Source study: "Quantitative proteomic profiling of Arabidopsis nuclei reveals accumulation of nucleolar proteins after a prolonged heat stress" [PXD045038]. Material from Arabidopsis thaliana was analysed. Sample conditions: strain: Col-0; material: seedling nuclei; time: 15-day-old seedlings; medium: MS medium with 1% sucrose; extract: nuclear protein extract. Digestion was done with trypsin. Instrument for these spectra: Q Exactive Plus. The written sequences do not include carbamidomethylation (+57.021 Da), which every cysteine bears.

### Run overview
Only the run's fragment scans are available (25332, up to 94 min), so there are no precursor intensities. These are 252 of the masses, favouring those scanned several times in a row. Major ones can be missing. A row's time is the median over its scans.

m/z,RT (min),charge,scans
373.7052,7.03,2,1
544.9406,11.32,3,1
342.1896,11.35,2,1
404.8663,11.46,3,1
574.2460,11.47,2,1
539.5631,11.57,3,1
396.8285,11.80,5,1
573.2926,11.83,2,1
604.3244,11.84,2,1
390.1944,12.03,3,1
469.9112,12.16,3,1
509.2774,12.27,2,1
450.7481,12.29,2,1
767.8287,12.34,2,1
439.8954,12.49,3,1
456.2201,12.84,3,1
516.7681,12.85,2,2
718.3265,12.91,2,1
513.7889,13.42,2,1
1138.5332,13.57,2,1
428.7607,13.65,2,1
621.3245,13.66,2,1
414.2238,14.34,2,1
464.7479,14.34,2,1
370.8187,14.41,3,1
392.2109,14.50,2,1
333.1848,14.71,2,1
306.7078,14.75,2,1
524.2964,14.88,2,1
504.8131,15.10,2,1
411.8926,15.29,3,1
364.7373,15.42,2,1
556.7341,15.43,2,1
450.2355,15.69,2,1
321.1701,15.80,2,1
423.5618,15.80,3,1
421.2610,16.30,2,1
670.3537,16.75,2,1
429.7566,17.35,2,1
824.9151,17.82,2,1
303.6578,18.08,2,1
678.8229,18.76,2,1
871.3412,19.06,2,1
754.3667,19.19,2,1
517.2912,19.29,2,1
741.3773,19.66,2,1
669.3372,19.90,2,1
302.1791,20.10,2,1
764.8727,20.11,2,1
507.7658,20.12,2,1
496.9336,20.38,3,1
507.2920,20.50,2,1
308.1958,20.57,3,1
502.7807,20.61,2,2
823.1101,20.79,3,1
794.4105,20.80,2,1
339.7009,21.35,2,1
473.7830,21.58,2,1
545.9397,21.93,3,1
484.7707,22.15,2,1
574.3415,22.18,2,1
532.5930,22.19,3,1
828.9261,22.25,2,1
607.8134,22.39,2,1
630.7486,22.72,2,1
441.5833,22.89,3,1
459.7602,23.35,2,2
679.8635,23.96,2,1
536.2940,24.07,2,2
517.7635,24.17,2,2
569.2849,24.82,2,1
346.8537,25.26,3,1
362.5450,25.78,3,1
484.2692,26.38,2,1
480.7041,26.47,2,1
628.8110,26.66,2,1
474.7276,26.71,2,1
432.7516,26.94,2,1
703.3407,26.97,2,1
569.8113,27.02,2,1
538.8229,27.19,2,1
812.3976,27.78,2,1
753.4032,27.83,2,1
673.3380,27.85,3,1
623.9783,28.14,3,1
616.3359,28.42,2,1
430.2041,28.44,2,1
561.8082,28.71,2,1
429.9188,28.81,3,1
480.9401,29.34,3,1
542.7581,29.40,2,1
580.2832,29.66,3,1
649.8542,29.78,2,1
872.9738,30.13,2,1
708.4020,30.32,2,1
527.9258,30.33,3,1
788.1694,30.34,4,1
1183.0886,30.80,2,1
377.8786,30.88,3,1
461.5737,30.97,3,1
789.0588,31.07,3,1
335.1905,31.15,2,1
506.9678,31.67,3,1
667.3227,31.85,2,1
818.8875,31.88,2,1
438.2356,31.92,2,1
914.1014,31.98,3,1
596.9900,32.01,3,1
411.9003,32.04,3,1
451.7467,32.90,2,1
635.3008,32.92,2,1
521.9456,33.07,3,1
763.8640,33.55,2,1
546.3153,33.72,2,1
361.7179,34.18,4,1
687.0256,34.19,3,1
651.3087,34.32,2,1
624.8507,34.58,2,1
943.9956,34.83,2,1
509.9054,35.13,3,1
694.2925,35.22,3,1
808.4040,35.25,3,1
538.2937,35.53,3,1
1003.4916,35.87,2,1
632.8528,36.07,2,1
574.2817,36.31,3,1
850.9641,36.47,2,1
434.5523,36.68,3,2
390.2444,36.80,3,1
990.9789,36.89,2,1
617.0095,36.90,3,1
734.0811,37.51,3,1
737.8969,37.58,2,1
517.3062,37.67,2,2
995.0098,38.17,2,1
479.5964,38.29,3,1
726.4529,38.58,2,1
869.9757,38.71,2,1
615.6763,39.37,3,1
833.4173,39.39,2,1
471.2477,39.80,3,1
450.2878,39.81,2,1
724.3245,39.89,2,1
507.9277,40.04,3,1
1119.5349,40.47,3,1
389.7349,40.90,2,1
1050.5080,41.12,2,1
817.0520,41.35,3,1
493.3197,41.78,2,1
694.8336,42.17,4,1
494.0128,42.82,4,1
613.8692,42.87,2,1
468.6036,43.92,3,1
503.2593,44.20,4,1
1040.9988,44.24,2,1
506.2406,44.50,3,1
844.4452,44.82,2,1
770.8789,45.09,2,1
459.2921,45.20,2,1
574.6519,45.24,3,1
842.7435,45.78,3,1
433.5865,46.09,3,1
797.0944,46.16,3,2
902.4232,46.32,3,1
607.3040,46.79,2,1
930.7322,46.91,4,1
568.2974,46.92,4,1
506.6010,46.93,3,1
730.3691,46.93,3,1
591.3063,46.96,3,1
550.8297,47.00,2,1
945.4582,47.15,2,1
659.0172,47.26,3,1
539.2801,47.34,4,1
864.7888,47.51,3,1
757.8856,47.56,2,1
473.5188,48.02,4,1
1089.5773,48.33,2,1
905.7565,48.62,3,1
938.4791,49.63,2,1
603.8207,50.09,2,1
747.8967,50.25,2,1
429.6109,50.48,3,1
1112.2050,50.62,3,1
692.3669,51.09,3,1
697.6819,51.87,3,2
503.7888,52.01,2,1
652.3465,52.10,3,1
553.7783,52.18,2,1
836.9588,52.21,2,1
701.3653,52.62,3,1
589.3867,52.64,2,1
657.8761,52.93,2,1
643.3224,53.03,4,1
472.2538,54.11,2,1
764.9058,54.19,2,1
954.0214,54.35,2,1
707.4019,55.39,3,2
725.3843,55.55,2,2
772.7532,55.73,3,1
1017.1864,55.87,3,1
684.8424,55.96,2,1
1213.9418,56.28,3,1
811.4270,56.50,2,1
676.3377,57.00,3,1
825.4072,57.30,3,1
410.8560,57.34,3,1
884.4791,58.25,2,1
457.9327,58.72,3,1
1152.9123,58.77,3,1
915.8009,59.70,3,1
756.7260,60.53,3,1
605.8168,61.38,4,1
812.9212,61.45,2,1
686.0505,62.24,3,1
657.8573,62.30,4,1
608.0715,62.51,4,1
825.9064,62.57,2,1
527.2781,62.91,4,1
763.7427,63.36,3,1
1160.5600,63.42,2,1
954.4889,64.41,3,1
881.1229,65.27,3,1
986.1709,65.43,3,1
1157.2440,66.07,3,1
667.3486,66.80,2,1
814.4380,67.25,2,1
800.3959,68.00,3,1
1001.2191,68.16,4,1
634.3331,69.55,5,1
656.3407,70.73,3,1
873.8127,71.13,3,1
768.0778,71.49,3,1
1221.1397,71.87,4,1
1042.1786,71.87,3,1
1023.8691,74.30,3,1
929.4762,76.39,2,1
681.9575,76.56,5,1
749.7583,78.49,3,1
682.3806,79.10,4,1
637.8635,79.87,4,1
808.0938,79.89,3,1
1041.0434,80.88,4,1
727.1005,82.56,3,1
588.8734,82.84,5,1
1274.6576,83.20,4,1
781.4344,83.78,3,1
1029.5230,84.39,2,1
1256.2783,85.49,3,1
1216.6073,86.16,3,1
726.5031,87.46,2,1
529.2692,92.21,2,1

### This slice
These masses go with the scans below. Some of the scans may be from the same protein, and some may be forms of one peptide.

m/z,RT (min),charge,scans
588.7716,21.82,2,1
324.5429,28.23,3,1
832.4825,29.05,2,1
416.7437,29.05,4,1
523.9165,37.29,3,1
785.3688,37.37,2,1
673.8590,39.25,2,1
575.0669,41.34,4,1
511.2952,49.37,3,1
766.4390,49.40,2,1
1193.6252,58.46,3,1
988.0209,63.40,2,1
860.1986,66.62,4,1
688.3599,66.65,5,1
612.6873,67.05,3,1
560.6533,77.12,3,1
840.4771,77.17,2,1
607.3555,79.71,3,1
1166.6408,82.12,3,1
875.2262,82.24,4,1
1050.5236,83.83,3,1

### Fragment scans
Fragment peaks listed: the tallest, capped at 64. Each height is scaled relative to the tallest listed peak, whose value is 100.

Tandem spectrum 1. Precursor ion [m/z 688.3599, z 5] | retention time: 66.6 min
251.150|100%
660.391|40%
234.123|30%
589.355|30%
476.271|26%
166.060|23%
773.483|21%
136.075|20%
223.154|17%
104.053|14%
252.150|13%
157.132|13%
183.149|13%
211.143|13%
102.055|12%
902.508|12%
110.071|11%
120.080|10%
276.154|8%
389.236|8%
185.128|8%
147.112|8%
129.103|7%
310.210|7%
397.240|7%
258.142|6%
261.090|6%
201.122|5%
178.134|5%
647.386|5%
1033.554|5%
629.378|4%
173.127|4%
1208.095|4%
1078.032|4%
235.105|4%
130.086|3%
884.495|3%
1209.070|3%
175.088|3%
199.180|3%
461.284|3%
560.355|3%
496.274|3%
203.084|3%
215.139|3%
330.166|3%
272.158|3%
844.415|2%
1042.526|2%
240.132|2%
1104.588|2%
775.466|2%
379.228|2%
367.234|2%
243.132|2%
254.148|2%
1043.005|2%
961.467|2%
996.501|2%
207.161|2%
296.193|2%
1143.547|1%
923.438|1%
Ion assignments: {"147.112": "y1", "276.154": "y2", "389.236": "y3", "476.271": "y4", "589.355": "y5", "660.391": "y6", "773.483": "y7", "902.508": "y8", "1033.554": "y9", "1104.588": "y10", "251.150": "b2", "461.284": "b4", "560.355": "b5", "647.386": "b6", "129.103": "y1-H2O", "130.086": "y1-NH3", "258.142": "y2-H2O", "884.495": "y8-H2O", "629.378": "b6-H2O", "223.154": "a2", "157.132": "internal AL-CO", "173.127": "internal IS-CO", "175.088": "internal AM-CO", "183.149": "internal PI-CO", "185.128": "internal AL", "201.122": "internal IS", "203.084": "internal AM", "211.143": "internal PI", "215.139": "internal EL-CO", "235.105": "internal YA", "243.132": "internal EL", "254.148": "internal ALS-H2O", "261.090": "internal ME", "272.158": "internal ALS", "310.210": "internal PIV", "330.166": "internal ISE", "397.240": "internal PIVS", "102.055": "immonium E", "104.053": "immonium M", "110.071": "immonium H", "120.080": "immonium F", "136.075": "immonium Y"}
Rank 1: LHPIVSPISEFEHAEKGDALYAMELALSLEK [highly likely]

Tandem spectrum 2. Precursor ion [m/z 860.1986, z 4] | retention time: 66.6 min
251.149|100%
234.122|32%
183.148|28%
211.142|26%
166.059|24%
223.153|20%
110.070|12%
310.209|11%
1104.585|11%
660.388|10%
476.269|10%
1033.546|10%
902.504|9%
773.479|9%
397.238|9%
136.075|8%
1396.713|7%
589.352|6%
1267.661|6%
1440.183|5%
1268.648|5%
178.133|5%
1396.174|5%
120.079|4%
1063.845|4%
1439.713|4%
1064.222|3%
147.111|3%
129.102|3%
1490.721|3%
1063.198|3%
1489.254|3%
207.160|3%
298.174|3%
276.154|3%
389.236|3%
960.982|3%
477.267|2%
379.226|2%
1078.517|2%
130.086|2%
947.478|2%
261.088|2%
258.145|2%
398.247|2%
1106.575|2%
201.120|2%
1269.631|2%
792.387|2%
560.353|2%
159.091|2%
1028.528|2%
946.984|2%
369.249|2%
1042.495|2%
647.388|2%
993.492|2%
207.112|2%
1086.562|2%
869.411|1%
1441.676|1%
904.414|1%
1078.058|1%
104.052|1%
The same neutral mass as scan 1, in a different charge state and at about the same time. Shared peaks include that scan's y3, y4, y5, y6, y7, y8, y9 and y10.
Ion assignments: {"147.111": "y1", "276.154": "y2", "389.236": "y3", "476.269": "y4", "589.352": "y5", "660.388": "y6", "773.479": "y7", "902.504": "y8", "1033.546": "y9", "1104.585": "y10", "1267.661": "y11", "1396.174": "y25++", "1439.713": "y26++", "1489.254": "y27++", "1063.198": "y29+++", "251.149": "b2", "560.353": "b5", "647.388": "b6", "1268.648": "b23++", "129.102": "y1-H2O", "130.086": "y1-NH3", "258.145": "y2-H2O", "1086.562": "y10-H2O", "223.153": "a2", "183.148": "internal PI-CO", "201.120": "internal IS", "211.142": "internal PI", "261.088": "internal ME", "298.174": "internal SPI", "310.209": "internal PIV", "104.052": "immonium M", "110.070": "immonium H", "120.079": "immonium F", "136.075": "immonium Y"}
Rank 1: LHPIVSPISEFEHAEKGDALYAMELALSLEK [almost certain]

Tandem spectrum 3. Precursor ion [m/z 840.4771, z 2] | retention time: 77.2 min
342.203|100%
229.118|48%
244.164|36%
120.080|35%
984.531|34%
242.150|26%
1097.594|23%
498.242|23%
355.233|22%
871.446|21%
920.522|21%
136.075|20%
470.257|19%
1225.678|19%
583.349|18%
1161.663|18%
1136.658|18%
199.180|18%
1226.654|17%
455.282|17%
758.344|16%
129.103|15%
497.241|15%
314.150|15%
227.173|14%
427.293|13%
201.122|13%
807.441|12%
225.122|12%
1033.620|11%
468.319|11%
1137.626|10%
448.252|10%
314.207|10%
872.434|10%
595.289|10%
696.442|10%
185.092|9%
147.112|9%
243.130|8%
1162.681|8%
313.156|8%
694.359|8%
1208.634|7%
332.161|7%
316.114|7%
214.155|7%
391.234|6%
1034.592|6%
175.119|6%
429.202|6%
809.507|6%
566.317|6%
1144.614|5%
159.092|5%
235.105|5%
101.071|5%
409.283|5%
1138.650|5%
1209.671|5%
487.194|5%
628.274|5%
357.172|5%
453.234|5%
Ion assignments: {"147.112": "y1", "244.164": "y2", "391.234": "y3", "448.252": "y4", "595.289": "y5", "758.344": "y6", "871.446": "y7", "984.531": "y8", "1097.594": "y9", "1225.678": "y10", "229.118": "b2", "342.203": "b3", "455.282": "b4", "583.349": "b5", "696.442": "b6", "809.507": "b7", "129.103": "y1-H2O", "694.359": "y6-CH4SO", "807.441": "y7-CH4SO", "920.522": "y8-CH4SO", "1161.663": "y10-CH4SO", "1208.634": "y10-NH3", "566.317": "b5-NH3", "201.122": "a2", "314.207": "a3", "427.293": "a4", "199.180": "internal LI-CO", "214.155": "internal IQ-CO", "227.173": "internal LI", "242.150": "internal IQ", "355.233": "internal LIQ", "468.319": "internal LIQI", "470.257": "internal DLIQ", "101.071": "immonium Q", "120.080": "immonium F", "136.075": "immonium Y"}
Rank 1: IDLIQIIIYM(+15.99)GFPK [almost certain]

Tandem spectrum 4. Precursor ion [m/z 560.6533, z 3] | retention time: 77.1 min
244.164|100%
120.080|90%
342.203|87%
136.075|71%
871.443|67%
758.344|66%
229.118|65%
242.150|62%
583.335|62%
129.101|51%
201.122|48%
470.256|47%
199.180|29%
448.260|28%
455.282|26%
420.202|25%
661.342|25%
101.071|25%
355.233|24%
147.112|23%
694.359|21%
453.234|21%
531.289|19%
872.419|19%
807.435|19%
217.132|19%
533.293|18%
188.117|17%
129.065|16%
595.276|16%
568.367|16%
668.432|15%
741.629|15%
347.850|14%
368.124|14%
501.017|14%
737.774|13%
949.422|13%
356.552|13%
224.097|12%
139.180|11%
The same neutral mass as scan 3, in a different charge state and at about the same time. Shared peaks include scan 3's b4, b5, y1, y2, y4, y5, y6 and y7.
Ion assignments: {"147.112": "y1", "244.164": "y2", "448.260": "y4", "595.276": "y5", "758.344": "y6", "871.443": "y7", "229.118": "b2", "342.203": "b3", "455.282": "b4", "583.335": "b5", "129.101": "y1-H2O", "531.289": "y5-CH4SO", "807.435": "y7-CH4SO", "201.122": "a2", "242.150": "internal IQ", "355.233": "internal LIQ", "368.124": "internal YM(+15.99)G", "470.256": "internal DLIQ", "101.071": "immonium Q", "120.080": "immonium F", "136.075": "immonium Y"}
Rank 1: IDLIQIIIYM(+15.99)GFPK [almost certain]

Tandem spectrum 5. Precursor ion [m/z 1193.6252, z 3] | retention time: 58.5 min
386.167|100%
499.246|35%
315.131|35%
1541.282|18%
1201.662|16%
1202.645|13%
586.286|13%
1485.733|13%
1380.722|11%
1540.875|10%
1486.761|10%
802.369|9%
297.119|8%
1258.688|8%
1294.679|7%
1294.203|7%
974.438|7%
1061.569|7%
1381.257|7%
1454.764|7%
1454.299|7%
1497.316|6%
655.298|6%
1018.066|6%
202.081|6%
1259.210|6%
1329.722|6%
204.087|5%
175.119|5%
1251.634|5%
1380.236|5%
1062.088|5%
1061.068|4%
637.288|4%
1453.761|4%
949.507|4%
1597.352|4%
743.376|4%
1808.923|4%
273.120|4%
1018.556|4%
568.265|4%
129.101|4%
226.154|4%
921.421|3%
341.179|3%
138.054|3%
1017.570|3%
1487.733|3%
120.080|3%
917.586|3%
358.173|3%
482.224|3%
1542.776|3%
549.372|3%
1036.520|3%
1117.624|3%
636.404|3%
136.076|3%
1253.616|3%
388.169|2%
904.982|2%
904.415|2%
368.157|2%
Ion assignments: {"175.119": "y1", "949.507": "y9", "1251.634": "y13", "1485.733": "y15", "743.376": "y15++", "904.982": "y18++", "1017.570": "y20++", "1061.068": "y21++", "1117.624": "y22++", "1201.662": "y24++", "1258.688": "y25++", "1294.203": "y26++", "1329.722": "y27++", "1380.236": "y28++", "1453.761": "y29++", "1497.316": "y30++", "1597.352": "y32++", "315.131": "b3", "386.167": "b4", "499.246": "b5", "586.286": "b6", "921.421": "b9", "297.119": "b3-H2O", "368.157": "b4-H2O", "482.224": "b5-NH3", "568.265": "b6-H2O", "655.298": "b7-H2O", "802.369": "b8-H2O", "904.415": "b9-NH3", "358.173": "a4", "202.081": "internal SN", "226.154": "internal PK", "273.120": "internal SNA", "549.372": "internal PKPLL", "120.080": "immonium F", "1018.066": "y20++ isotope", "1061.569": "y21++ isotope"}
Rank 1: (+42.01)-ASNALSSFTAANPALSPKPLLPHGSASPSVSLGFSR [almost certain]

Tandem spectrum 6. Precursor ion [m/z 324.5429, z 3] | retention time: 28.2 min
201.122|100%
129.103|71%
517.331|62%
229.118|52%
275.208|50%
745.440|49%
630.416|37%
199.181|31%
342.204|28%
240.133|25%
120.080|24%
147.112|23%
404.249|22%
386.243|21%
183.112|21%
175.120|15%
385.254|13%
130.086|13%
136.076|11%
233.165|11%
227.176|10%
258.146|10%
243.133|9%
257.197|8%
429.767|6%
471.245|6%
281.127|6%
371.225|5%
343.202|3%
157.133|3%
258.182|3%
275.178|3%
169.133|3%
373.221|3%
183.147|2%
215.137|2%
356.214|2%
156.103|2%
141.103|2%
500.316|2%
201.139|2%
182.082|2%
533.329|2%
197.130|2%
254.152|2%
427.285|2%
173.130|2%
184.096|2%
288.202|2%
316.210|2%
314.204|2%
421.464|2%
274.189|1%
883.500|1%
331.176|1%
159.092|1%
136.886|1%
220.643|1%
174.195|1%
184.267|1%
Ion assignments: {"147.112": "y1", "275.208": "y2", "404.249": "y3", "517.331": "y4", "630.416": "y5", "745.440": "y6", "373.221": "y6++", "429.767": "y7++", "227.176": "b2", "342.204": "b3", "129.103": "y1-H2O", "130.086": "y1-NH3", "257.197": "y2-H2O", "258.182": "y2-NH3", "386.243": "y3-H2O", "500.316": "y4-NH3", "199.181": "a2", "314.204": "a3", "201.122": "internal LD-CO", "215.137": "internal LE-CO", "229.118": "internal LD", "240.133": "internal EK-H2O", "243.133": "internal LE", "258.146": "internal EK", "356.214": "internal ILE", "371.225": "internal LEK", "471.245": "internal DILE"}
Rank 1: ILDILEKK [almost certain]

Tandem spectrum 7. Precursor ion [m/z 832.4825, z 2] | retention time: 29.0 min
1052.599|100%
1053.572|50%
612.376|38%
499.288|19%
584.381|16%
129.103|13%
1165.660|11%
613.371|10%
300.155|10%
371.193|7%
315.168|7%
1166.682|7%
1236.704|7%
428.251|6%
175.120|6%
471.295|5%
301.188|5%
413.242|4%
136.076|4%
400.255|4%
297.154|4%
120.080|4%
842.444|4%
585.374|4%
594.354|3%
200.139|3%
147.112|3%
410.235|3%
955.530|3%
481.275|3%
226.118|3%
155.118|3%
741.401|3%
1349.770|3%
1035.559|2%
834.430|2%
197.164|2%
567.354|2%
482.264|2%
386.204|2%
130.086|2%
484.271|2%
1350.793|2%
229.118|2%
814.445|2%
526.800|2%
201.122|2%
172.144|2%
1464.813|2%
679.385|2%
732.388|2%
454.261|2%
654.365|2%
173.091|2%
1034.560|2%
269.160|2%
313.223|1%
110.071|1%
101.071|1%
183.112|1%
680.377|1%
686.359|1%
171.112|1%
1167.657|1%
Ion assignments: {"175.120": "y1", "654.365": "y6", "741.401": "y7", "842.444": "y8", "955.530": "y9", "1052.599": "y10", "526.800": "y10++", "1165.660": "y11", "1236.704": "y12", "1349.770": "y13", "1464.813": "y14", "200.139": "b2", "315.168": "b3", "428.251": "b4", "499.288": "b5", "612.376": "b6", "1034.560": "y10-H2O", "1035.559": "y10-NH3", "183.112": "b2-NH3", "297.154": "b3-H2O", "410.235": "b4-H2O", "481.275": "b5-H2O", "482.264": "b5-NH3", "594.354": "b6-H2O", "172.144": "a2", "400.255": "a4", "471.295": "a5", "584.381": "a6", "201.122": "internal SL", "229.118": "internal DL", "300.155": "internal ADL", "371.193": "internal ADLA", "413.242": "internal DLAI", "110.071": "immonium H"}
Rank 1: KADLAIPITSHASLAR [almost certain]

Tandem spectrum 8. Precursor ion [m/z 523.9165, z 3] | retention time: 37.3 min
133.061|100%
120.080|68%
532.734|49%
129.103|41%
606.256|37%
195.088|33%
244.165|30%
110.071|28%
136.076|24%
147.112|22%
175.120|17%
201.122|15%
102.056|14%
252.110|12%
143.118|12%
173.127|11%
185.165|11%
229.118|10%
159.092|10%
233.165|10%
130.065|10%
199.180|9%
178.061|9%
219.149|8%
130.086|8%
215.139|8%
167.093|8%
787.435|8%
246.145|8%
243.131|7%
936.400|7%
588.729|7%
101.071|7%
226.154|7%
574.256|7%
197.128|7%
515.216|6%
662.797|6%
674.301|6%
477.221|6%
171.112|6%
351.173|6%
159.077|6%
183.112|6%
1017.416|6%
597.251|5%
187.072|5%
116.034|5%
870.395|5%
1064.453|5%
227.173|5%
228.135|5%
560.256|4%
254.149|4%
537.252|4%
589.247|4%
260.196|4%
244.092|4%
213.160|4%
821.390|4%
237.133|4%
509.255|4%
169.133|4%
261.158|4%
Ion assignments: {"133.061": "y1", "246.145": "y2", "195.088": "b2", "252.110": "b3", "351.173": "b4", "537.252": "b5", "821.390": "b7", "936.400": "b8", "1064.453": "b9", "532.734": "b9++", "606.256": "b10++", "662.797": "b11++", "116.034": "y1-NH3", "228.135": "y2-H2O", "229.118": "y2-NH3", "597.251": "b10-H2O++", "167.093": "a2", "199.180": "internal LL-CO", "227.173": "internal LL", "244.092": "internal DQ", "101.071": "immonium Q", "110.071": "immonium H", "120.080": "immonium F", "159.092": "immonium W"}
Rank 1: GHGVWHFDQM(+15.99)LLN [almost certain]

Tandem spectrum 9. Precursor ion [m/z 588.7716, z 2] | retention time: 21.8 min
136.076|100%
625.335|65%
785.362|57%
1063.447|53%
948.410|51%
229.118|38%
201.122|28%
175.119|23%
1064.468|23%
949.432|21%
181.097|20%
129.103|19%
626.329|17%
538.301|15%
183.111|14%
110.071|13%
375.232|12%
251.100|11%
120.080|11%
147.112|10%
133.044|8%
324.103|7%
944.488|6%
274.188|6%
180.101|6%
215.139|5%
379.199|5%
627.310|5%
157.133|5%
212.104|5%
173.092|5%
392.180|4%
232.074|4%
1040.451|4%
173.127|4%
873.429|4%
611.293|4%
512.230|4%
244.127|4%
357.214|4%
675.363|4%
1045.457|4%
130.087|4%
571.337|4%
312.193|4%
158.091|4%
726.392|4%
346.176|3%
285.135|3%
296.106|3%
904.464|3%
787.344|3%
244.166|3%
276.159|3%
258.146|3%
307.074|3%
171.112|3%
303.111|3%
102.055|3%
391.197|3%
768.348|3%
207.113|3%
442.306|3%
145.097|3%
Ion assignments: {"175.119": "y1", "274.188": "y2", "375.232": "y3", "538.301": "y4", "625.335": "y5", "785.362": "y6", "948.410": "y7", "1063.447": "y8", "229.118": "b2", "392.180": "b3", "158.091": "y1-NH3", "768.348": "y6-NH3", "1045.457": "y8-H2O", "201.122": "a2", "251.100": "internal SY", "296.106": "internal YC-CO", "324.103": "internal YC", "133.044": "immonium C(cam)", "136.076": "immonium Y"}
Rank 1: IDYCSYTVR [almost certain]

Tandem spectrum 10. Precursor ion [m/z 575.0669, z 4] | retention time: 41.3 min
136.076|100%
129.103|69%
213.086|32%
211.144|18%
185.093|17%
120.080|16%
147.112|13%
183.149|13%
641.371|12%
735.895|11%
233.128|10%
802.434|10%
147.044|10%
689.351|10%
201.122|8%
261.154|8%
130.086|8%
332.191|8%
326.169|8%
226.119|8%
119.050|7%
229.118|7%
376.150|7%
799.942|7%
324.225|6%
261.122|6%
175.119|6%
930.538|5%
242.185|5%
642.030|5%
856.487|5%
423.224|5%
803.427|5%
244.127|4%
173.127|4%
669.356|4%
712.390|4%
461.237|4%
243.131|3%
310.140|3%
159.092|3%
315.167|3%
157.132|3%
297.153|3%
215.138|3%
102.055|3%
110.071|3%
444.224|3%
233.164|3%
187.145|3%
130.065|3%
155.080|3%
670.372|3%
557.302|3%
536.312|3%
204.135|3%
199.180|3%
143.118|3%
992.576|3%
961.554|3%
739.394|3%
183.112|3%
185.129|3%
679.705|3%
Ion assignments: {"147.112": "y1", "261.154": "y2", "332.191": "y3", "461.237": "y4", "689.351": "y6", "802.434": "y7", "930.538": "y8", "735.895": "y13++", "799.942": "y14++", "856.487": "y15++", "961.554": "y17++", "641.371": "y17+++", "261.122": "b2", "376.150": "b3", "679.705": "b18+++", "129.103": "y1-H2O", "130.086": "y1-NH3", "244.127": "y2-NH3", "315.167": "y3-NH3", "557.302": "y5-NH3", "739.394": "b13-H2O++", "233.128": "a2", "183.149": "internal PL-CO", "185.093": "internal PD-CO", "187.145": "internal TI-CO", "201.122": "internal LD-CO", "211.144": "internal PL", "213.086": "internal PD", "215.138": "internal TI", "229.118": "internal LD", "242.185": "internal IK", "310.140": "internal PDP", "326.169": "internal DPL", "423.224": "internal PDPL", "536.312": "internal PDPLI", "669.356": "internal PNDTIK", "102.055": "immonium E", "136.076": "immonium Y"}
Rank 1: YPDPLIKPNDTIKLDLEANK [almost certain]

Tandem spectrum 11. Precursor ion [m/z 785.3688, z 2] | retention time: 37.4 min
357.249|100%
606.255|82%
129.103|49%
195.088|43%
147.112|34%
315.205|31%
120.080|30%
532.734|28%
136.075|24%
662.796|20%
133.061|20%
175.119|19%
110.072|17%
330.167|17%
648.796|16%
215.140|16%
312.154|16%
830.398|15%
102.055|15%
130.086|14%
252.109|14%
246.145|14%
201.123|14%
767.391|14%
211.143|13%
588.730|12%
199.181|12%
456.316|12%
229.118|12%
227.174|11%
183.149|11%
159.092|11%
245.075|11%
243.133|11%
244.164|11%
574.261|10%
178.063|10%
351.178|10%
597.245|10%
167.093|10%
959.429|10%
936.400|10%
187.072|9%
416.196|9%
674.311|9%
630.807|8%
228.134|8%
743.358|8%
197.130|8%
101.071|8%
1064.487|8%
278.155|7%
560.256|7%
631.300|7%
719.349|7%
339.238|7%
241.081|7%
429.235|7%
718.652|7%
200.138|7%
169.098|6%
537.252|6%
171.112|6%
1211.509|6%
The same neutral mass as scan 8, at another charge and at about the same time. Recurring here: scan 8's b4, b5, b8, b9++, b10++, b11++, y1 and y2.
Ion assignments: {"133.061": "y1", "246.145": "y2", "195.088": "b2", "252.109": "b3", "351.178": "b4", "537.252": "b5", "674.311": "b6", "936.400": "b8", "1064.487": "b9", "532.734": "b9++", "1211.509": "b10", "606.255": "b10++", "662.796": "b11++", "719.349": "b12++", "228.134": "y2-H2O", "229.118": "y2-NH3", "597.245": "b10-H2O++", "167.093": "a2", "101.071": "immonium Q", "110.072": "immonium H", "120.080": "immonium F", "159.092": "immonium W"}
Rank 1: GHGVWHFDQM(+15.99)LLN [almost certain]

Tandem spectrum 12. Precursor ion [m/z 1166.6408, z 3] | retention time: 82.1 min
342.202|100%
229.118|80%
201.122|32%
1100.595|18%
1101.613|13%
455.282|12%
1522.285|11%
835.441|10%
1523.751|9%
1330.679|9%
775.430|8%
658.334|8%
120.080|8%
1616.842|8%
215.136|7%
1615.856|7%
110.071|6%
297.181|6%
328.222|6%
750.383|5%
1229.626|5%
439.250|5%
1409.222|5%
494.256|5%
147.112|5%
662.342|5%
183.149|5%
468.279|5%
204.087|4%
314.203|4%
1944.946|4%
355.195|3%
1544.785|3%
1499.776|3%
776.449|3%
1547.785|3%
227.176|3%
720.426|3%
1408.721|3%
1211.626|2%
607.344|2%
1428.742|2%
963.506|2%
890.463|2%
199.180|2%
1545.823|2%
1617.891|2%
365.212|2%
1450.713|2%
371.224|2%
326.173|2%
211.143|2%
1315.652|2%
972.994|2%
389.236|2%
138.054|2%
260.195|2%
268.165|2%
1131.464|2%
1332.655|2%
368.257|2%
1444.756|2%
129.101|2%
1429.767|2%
Ion assignments: {"147.112": "y1", "260.195": "y2", "389.236": "y3", "662.342": "y5", "775.430": "y6", "890.463": "y7", "1100.595": "y9", "1229.626": "y10", "1330.679": "y11", "1544.785": "y13", "1615.856": "y14", "1522.285": "y27++", "229.118": "b2", "342.202": "b3", "455.282": "b4", "720.426": "b7", "129.101": "y1-H2O", "371.224": "y3-H2O", "1211.626": "y10-H2O", "201.122": "a2", "314.203": "a3", "183.149": "internal LP-CO", "211.143": "internal LP", "215.136": "internal TL", "268.165": "internal PAV", "365.212": "internal PPAV", "439.250": "internal PIDL", "494.256": "internal PPAVE", "607.344": "internal PPAVEI", "110.071": "immonium H"}
Rank 1: DIILPPAVEIIDNTQHIATLTEPIDLCIELK [highly likely]

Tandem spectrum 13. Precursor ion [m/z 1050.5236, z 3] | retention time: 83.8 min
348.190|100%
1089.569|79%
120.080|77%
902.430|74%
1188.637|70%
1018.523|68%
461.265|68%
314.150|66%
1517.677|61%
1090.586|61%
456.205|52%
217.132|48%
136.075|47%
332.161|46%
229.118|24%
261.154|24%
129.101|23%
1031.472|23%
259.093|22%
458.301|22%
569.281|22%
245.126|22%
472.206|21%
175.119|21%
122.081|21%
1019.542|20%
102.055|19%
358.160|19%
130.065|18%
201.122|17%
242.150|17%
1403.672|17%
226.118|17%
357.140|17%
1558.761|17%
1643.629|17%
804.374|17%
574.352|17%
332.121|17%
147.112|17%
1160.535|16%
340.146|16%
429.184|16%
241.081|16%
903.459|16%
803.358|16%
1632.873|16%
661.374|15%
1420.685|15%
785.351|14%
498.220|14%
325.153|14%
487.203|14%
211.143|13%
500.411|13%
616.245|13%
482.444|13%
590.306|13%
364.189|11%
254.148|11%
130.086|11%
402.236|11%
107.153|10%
Ion assignments: nothing assigned
Rank 1: no confident match

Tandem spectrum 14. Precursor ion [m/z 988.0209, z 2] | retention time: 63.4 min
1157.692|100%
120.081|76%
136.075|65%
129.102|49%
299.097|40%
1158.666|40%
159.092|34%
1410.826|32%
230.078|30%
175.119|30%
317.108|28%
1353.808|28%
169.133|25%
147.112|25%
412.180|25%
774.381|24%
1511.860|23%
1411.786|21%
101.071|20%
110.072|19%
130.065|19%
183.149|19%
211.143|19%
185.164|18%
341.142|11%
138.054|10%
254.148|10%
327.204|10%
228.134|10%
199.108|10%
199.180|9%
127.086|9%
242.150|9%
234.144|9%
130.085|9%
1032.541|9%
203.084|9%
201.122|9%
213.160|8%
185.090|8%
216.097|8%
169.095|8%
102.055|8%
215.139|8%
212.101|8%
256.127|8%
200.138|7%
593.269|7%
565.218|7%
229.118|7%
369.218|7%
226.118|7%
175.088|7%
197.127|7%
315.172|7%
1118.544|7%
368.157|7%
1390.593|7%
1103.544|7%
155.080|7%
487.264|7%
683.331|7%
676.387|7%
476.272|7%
Ion assignments: {"147.112": "y1", "476.272": "y4", "676.387": "y6", "1157.692": "y11", "1353.808": "y13", "1410.826": "y14", "1511.860": "y15", "230.078": "b2", "317.108": "b3", "565.218": "b5", "129.102": "y1-H2O", "130.085": "y1-NH3", "299.097": "b3-H2O", "254.148": "internal GPV", "256.127": "internal TGP", "102.055": "immonium E", "120.081": "immonium F"}
Rank 1: DNSFTGPVPASLLSLESLK [almost certain]

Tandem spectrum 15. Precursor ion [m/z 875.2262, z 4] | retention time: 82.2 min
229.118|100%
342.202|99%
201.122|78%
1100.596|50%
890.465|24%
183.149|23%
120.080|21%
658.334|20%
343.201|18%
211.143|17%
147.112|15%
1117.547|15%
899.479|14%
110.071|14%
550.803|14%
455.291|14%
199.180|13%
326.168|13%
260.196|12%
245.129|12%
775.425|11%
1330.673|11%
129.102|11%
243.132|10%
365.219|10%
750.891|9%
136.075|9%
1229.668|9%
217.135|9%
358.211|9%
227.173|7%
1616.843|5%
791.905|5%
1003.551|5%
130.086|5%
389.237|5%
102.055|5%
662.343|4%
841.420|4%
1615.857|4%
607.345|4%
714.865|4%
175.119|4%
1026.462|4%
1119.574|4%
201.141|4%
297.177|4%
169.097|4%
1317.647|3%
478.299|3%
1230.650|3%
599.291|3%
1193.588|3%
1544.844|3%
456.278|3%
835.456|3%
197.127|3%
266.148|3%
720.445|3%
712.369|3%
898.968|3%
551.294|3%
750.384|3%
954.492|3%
The same neutral mass as scan 12, at another charge and at about the same time. Shared peaks include scan 12's y2, y3, y5, y6, y7, y9, y11 and y14.
Ion assignments: {"147.112": "y1", "260.196": "y2", "389.237": "y3", "662.343": "y5", "775.425": "y6", "890.465": "y7", "1003.551": "y8", "1100.596": "y9", "550.803": "y9++", "1229.668": "y10", "1330.673": "y11", "1544.844": "y13", "1615.857": "y14", "229.118": "b2", "342.202": "b3", "455.291": "b4", "129.102": "y1-H2O", "130.086": "y1-NH3", "201.122": "a2", "169.097": "internal PA", "183.149": "internal LP-CO", "199.180": "internal II-CO", "211.143": "internal LP", "227.173": "internal II", "243.132": "internal EI", "266.148": "internal PPA", "326.168": "internal PID", "365.219": "internal PPAV", "607.345": "internal PPAVEI", "712.369": "internal PIDLCI", "102.055": "immonium E", "110.071": "immonium H"}
Rank 1: DIILPPAVEIIDNTQHIATLTEPIDLCIELK [almost certain]

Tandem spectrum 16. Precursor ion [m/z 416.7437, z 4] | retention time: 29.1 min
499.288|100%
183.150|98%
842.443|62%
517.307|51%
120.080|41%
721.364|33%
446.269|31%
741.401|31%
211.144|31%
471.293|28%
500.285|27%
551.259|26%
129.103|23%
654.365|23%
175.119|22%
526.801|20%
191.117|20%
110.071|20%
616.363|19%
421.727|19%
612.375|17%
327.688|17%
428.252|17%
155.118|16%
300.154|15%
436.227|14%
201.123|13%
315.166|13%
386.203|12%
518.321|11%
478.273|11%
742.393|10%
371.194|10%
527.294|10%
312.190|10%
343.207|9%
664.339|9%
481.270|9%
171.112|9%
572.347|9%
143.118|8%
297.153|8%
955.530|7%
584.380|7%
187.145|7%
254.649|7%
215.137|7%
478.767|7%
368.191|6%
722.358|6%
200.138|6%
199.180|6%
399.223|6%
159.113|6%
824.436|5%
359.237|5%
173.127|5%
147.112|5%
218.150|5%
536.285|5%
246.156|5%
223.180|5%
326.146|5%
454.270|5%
The same neutral mass as scan 7, in a different charge state and at about the same time. Shared peaks include that scan's b5, b6, y1, y6, y7, y8, y9 and y10++.
Ion assignments: {"175.119": "y1", "246.156": "y2", "359.237": "y3", "446.269": "y4", "517.307": "y5", "654.365": "y6", "327.688": "y6++", "741.401": "y7", "842.443": "y8", "421.727": "y8++", "955.530": "y9", "478.273": "y9++", "526.801": "y10++", "200.138": "b2", "315.166": "b3", "428.252": "b4", "499.288": "b5", "612.375": "b6", "500.285": "y5-NH3", "824.436": "y8-H2O", "297.153": "b3-H2O", "481.270": "b5-H2O", "471.293": "a5", "584.380": "a6", "173.127": "internal SL-CO", "183.150": "internal IP-CO", "187.145": "internal IT-CO", "201.123": "internal SL", "211.144": "internal IP", "215.137": "internal IT", "300.154": "internal ADL", "312.190": "internal PIT", "326.146": "internal TSH", "371.194": "internal ADLA", "399.223": "internal PITS", "536.285": "internal PITSH", "110.071": "immonium H"}
Rank 1: KADLAIPITSHASLAR [almost certain]

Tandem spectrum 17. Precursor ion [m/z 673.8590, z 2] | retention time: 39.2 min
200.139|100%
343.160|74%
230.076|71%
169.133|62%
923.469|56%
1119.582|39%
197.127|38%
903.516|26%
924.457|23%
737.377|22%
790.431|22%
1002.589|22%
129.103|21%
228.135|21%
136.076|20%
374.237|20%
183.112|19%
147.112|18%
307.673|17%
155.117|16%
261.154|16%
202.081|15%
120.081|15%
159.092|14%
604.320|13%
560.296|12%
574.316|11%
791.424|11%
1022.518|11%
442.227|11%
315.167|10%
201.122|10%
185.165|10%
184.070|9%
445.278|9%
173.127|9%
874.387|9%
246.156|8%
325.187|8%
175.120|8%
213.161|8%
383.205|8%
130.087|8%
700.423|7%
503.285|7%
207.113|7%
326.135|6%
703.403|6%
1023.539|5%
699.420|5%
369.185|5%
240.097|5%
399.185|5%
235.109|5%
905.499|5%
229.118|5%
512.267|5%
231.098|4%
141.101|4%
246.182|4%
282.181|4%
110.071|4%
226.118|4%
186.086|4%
Ion assignments: {"147.112": "y1", "246.182": "y2", "374.237": "y4", "445.278": "y5", "574.316": "y6", "737.377": "y7", "923.469": "y8", "1022.518": "y9", "1119.582": "y10", "560.296": "y10++", "228.135": "b2", "325.187": "b3", "129.103": "y1-H2O", "130.087": "y1-NH3", "200.139": "a2", "383.205": "internal PVW", "136.076": "immonium Y", "159.092": "immonium W"}
Rank 1: NLPVWYEAGAVK [almost certain]

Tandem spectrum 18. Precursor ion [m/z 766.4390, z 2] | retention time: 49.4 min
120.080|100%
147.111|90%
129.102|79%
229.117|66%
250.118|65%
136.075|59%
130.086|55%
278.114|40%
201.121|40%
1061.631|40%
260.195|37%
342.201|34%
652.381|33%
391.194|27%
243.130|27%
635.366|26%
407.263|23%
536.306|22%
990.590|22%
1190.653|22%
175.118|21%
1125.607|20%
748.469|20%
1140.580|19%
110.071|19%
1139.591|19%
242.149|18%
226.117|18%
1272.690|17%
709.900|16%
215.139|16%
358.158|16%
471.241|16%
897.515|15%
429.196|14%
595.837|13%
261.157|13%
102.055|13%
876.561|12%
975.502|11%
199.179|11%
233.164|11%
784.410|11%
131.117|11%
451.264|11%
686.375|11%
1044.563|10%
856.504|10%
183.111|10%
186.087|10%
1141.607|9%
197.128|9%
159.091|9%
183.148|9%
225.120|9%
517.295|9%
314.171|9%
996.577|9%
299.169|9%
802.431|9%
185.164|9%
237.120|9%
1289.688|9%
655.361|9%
Ion assignments: {"147.111": "y1", "260.195": "y2", "407.263": "y3", "536.306": "y4", "635.366": "y5", "748.469": "y6", "876.561": "y7", "990.590": "y8", "1061.631": "y9", "1190.653": "y10", "595.837": "y10++", "652.381": "y11++", "709.900": "y12++", "229.117": "b2", "342.201": "b3", "471.241": "b4", "784.410": "b7", "897.515": "b8", "996.577": "b9", "1125.607": "b10", "1272.690": "b11", "129.102": "y1-H2O", "130.086": "y1-NH3", "201.121": "a2", "186.087": "internal AN", "233.164": "internal FI-CO", "261.157": "internal FI", "314.171": "internal LEA", "358.158": "internal DLE", "429.196": "internal DLEA", "102.055": "immonium E", "120.080": "immonium F"}
Rank 1: LDLEANKIVEFIK [almost certain]

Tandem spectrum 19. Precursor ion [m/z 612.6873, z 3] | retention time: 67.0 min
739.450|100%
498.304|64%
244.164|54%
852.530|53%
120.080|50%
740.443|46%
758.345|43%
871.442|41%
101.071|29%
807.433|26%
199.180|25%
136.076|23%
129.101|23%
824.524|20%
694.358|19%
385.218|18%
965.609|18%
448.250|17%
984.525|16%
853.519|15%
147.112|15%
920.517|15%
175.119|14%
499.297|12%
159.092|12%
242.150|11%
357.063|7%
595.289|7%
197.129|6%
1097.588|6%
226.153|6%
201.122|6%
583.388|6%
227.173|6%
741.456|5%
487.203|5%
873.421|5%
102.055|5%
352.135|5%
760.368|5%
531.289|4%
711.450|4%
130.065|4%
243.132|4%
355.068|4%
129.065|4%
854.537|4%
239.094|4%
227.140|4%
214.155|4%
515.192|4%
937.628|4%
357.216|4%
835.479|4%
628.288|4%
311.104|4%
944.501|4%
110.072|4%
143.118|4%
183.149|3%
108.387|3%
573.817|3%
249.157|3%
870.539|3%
Compared with scan 3, this peptide measures about 156.10 Da heavier. The peaks in common include scan 3's y1, y2, y4, y5, y6, y7, y8 and y9. Shifted by that mass: scan 3's b2 to 385.218 (b3 here), b3 to 498.304 (b4 here), b5 to 739.450 (b6 here), b6 to 852.530 (b7 here), b7 to 965.609 (b8 here).
Ion assignments: {"147.112": "y1", "244.164": "y2", "448.250": "y4", "595.289": "y5", "758.345": "y6", "871.442": "y7", "984.525": "y8", "1097.588": "y9", "385.218": "b3", "498.304": "b4", "739.450": "b6", "852.530": "b7", "965.609": "b8", "129.101": "y1-H2O", "226.153": "y2-H2O", "227.140": "y2-NH3", "531.289": "y5-CH4SO", "694.358": "y6-CH4SO", "807.433": "y7-CH4SO", "920.517": "y8-CH4SO", "711.450": "a6", "199.180": "internal LI-CO", "214.155": "internal IQ-CO", "227.173": "internal LI", "242.150": "internal IQ", "311.104": "internal YM(+15.99)", "515.192": "internal YM(+15.99)GF", "101.071": "immonium Q", "120.080": "immonium F", "136.076": "immonium Y"}
Rank 1: RIDLIQIIIYM(+15.99)GFPK [almost certain]

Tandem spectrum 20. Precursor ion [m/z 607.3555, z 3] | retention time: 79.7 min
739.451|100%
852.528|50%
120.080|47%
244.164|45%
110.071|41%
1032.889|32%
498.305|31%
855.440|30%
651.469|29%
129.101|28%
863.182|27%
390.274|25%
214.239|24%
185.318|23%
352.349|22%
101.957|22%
Compared with scan 19, the neutral mass is about 16.00 Da lighter. The peaks in common include that scan's b4, b6, b7 and y2. Moved by the same mass: scan 19's y7 to 855.440.
Ion assignments: {"244.164": "y2", "855.440": "y7", "498.305": "b4", "739.451": "b6", "852.528": "b7", "129.101": "y1-H2O", "120.080": "immonium F"}
Rank 1: RIDLIQIIIYMGFPK [highly likely]

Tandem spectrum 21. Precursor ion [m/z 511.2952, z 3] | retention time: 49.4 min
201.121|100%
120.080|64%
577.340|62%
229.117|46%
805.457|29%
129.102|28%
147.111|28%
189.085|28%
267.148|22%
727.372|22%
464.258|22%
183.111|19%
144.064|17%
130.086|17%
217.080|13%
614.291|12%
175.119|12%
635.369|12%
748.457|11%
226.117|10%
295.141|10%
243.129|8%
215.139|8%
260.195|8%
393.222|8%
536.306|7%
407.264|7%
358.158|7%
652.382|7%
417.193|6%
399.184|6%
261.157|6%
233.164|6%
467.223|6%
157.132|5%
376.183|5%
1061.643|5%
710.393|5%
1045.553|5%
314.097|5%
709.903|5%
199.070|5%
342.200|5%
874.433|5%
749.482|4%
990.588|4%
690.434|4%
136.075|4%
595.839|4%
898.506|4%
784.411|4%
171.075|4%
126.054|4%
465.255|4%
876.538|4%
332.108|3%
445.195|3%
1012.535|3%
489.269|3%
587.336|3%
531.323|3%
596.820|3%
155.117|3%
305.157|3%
Same neutral mass as scan 18, at another charge and at about the same time. The peaks in common include scan 18's y4, y5, y6, y8, y9, y10++, y11++ and y12++.
Ion assignments: {"147.111": "y1", "260.195": "y2", "407.264": "y3", "536.306": "y4", "635.369": "y5", "748.457": "y6", "876.538": "y7", "990.588": "y8", "1061.643": "y9", "531.323": "y9++", "595.839": "y10++", "652.382": "y11++", "709.903": "y12++", "229.117": "b2", "342.200": "b3", "784.411": "b7", "129.102": "y1-H2O", "130.086": "y1-NH3", "587.336": "y10-NH3++", "201.121": "a2", "233.164": "internal FI-CO", "261.157": "internal FI", "358.158": "internal DLE", "376.183": "internal VEF", "489.269": "internal IVEF", "120.080": "immonium F"}
Rank 1: LDLEANKIVEFIK [almost certain]

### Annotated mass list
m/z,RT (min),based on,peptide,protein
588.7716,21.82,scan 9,IDYCSYTVR,rps3
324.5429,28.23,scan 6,ILDILEKK,rpoA (or a close relative)
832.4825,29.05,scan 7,KADLAIPITSHASLAR,FER1
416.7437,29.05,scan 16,KADLAIPITSHASLAR,FER1
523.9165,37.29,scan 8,GHGVWHFDQM(+15.99)LLN,FER1 (or a close relative)
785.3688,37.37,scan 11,GHGVWHFDQM(+15.99)LLN,FER1 (or a close relative)
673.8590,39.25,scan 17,NLPVWYEAGAVK,LHCA5
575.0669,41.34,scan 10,YPDPLIKPNDTIKLDLEANK,RPS4D
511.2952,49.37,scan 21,LDLEANKIVEFIK,RPS4D
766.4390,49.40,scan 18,LDLEANKIVEFIK,RPS4D
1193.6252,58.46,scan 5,(+42.01)-ASNALSSFTAANPALSPKPLLPHGSASPSVSLGFSR,FER1
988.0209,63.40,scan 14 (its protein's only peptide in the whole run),DNSFTGPVPASLLSLESLK,TMK1 (rests on one peptide)
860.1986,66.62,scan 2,LHPIVSPISEFEHAEKGDALYAMELALSLEK,FER1
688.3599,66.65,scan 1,LHPIVSPISEFEHAEKGDALYAMELALSLEK,FER1
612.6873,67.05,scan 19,RIDLIQIIIYM(+15.99)GFPK,rps3
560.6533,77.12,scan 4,IDLIQIIIYM(+15.99)GFPK,rps3
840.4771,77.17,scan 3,IDLIQIIIYM(+15.99)GFPK,rps3
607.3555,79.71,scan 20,RIDLIQIIIYMGFPK,rps3
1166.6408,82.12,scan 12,DIILPPAVEIIDNTQHIATLTEPIDLCIELK,rpoA
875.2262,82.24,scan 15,DIILPPAVEIIDNTQHIATLTEPIDLCIELK,rpoA
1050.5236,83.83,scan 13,unknown,-

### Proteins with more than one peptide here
- Scans 1, 2, 5, 7, 8, 11 and 16: 4 peptides of Ferritin-1, chloroplastic (FER1, Q39101). These scans cover residues 2-37, 72-87, 160-190 and 243-255 of its 255 residues. 1 of the peptides could also come from a close relative.
- Scans 3, 4, 9, 19 and 20: 3 peptides of Small ribosomal subunit protein uS3c (rps3, P56798). These scans cover residues 68-82 and 193-201 of its 218 residues.
- Scans 6, 12 and 15: 2 peptides of DNA-directed RNA polymerase subunit alpha (rpoA, P56762). These scans cover residues 120-150 and 322-329 of its 329 residues. 1 of the peptides could also come from a close relative.
- Scans 10, 18 and 21: 2 peptides of Small ribosomal subunit protein eS4x (RPS4D, Q8VYK6). These scans cover residues 149-174 of its 262 residues.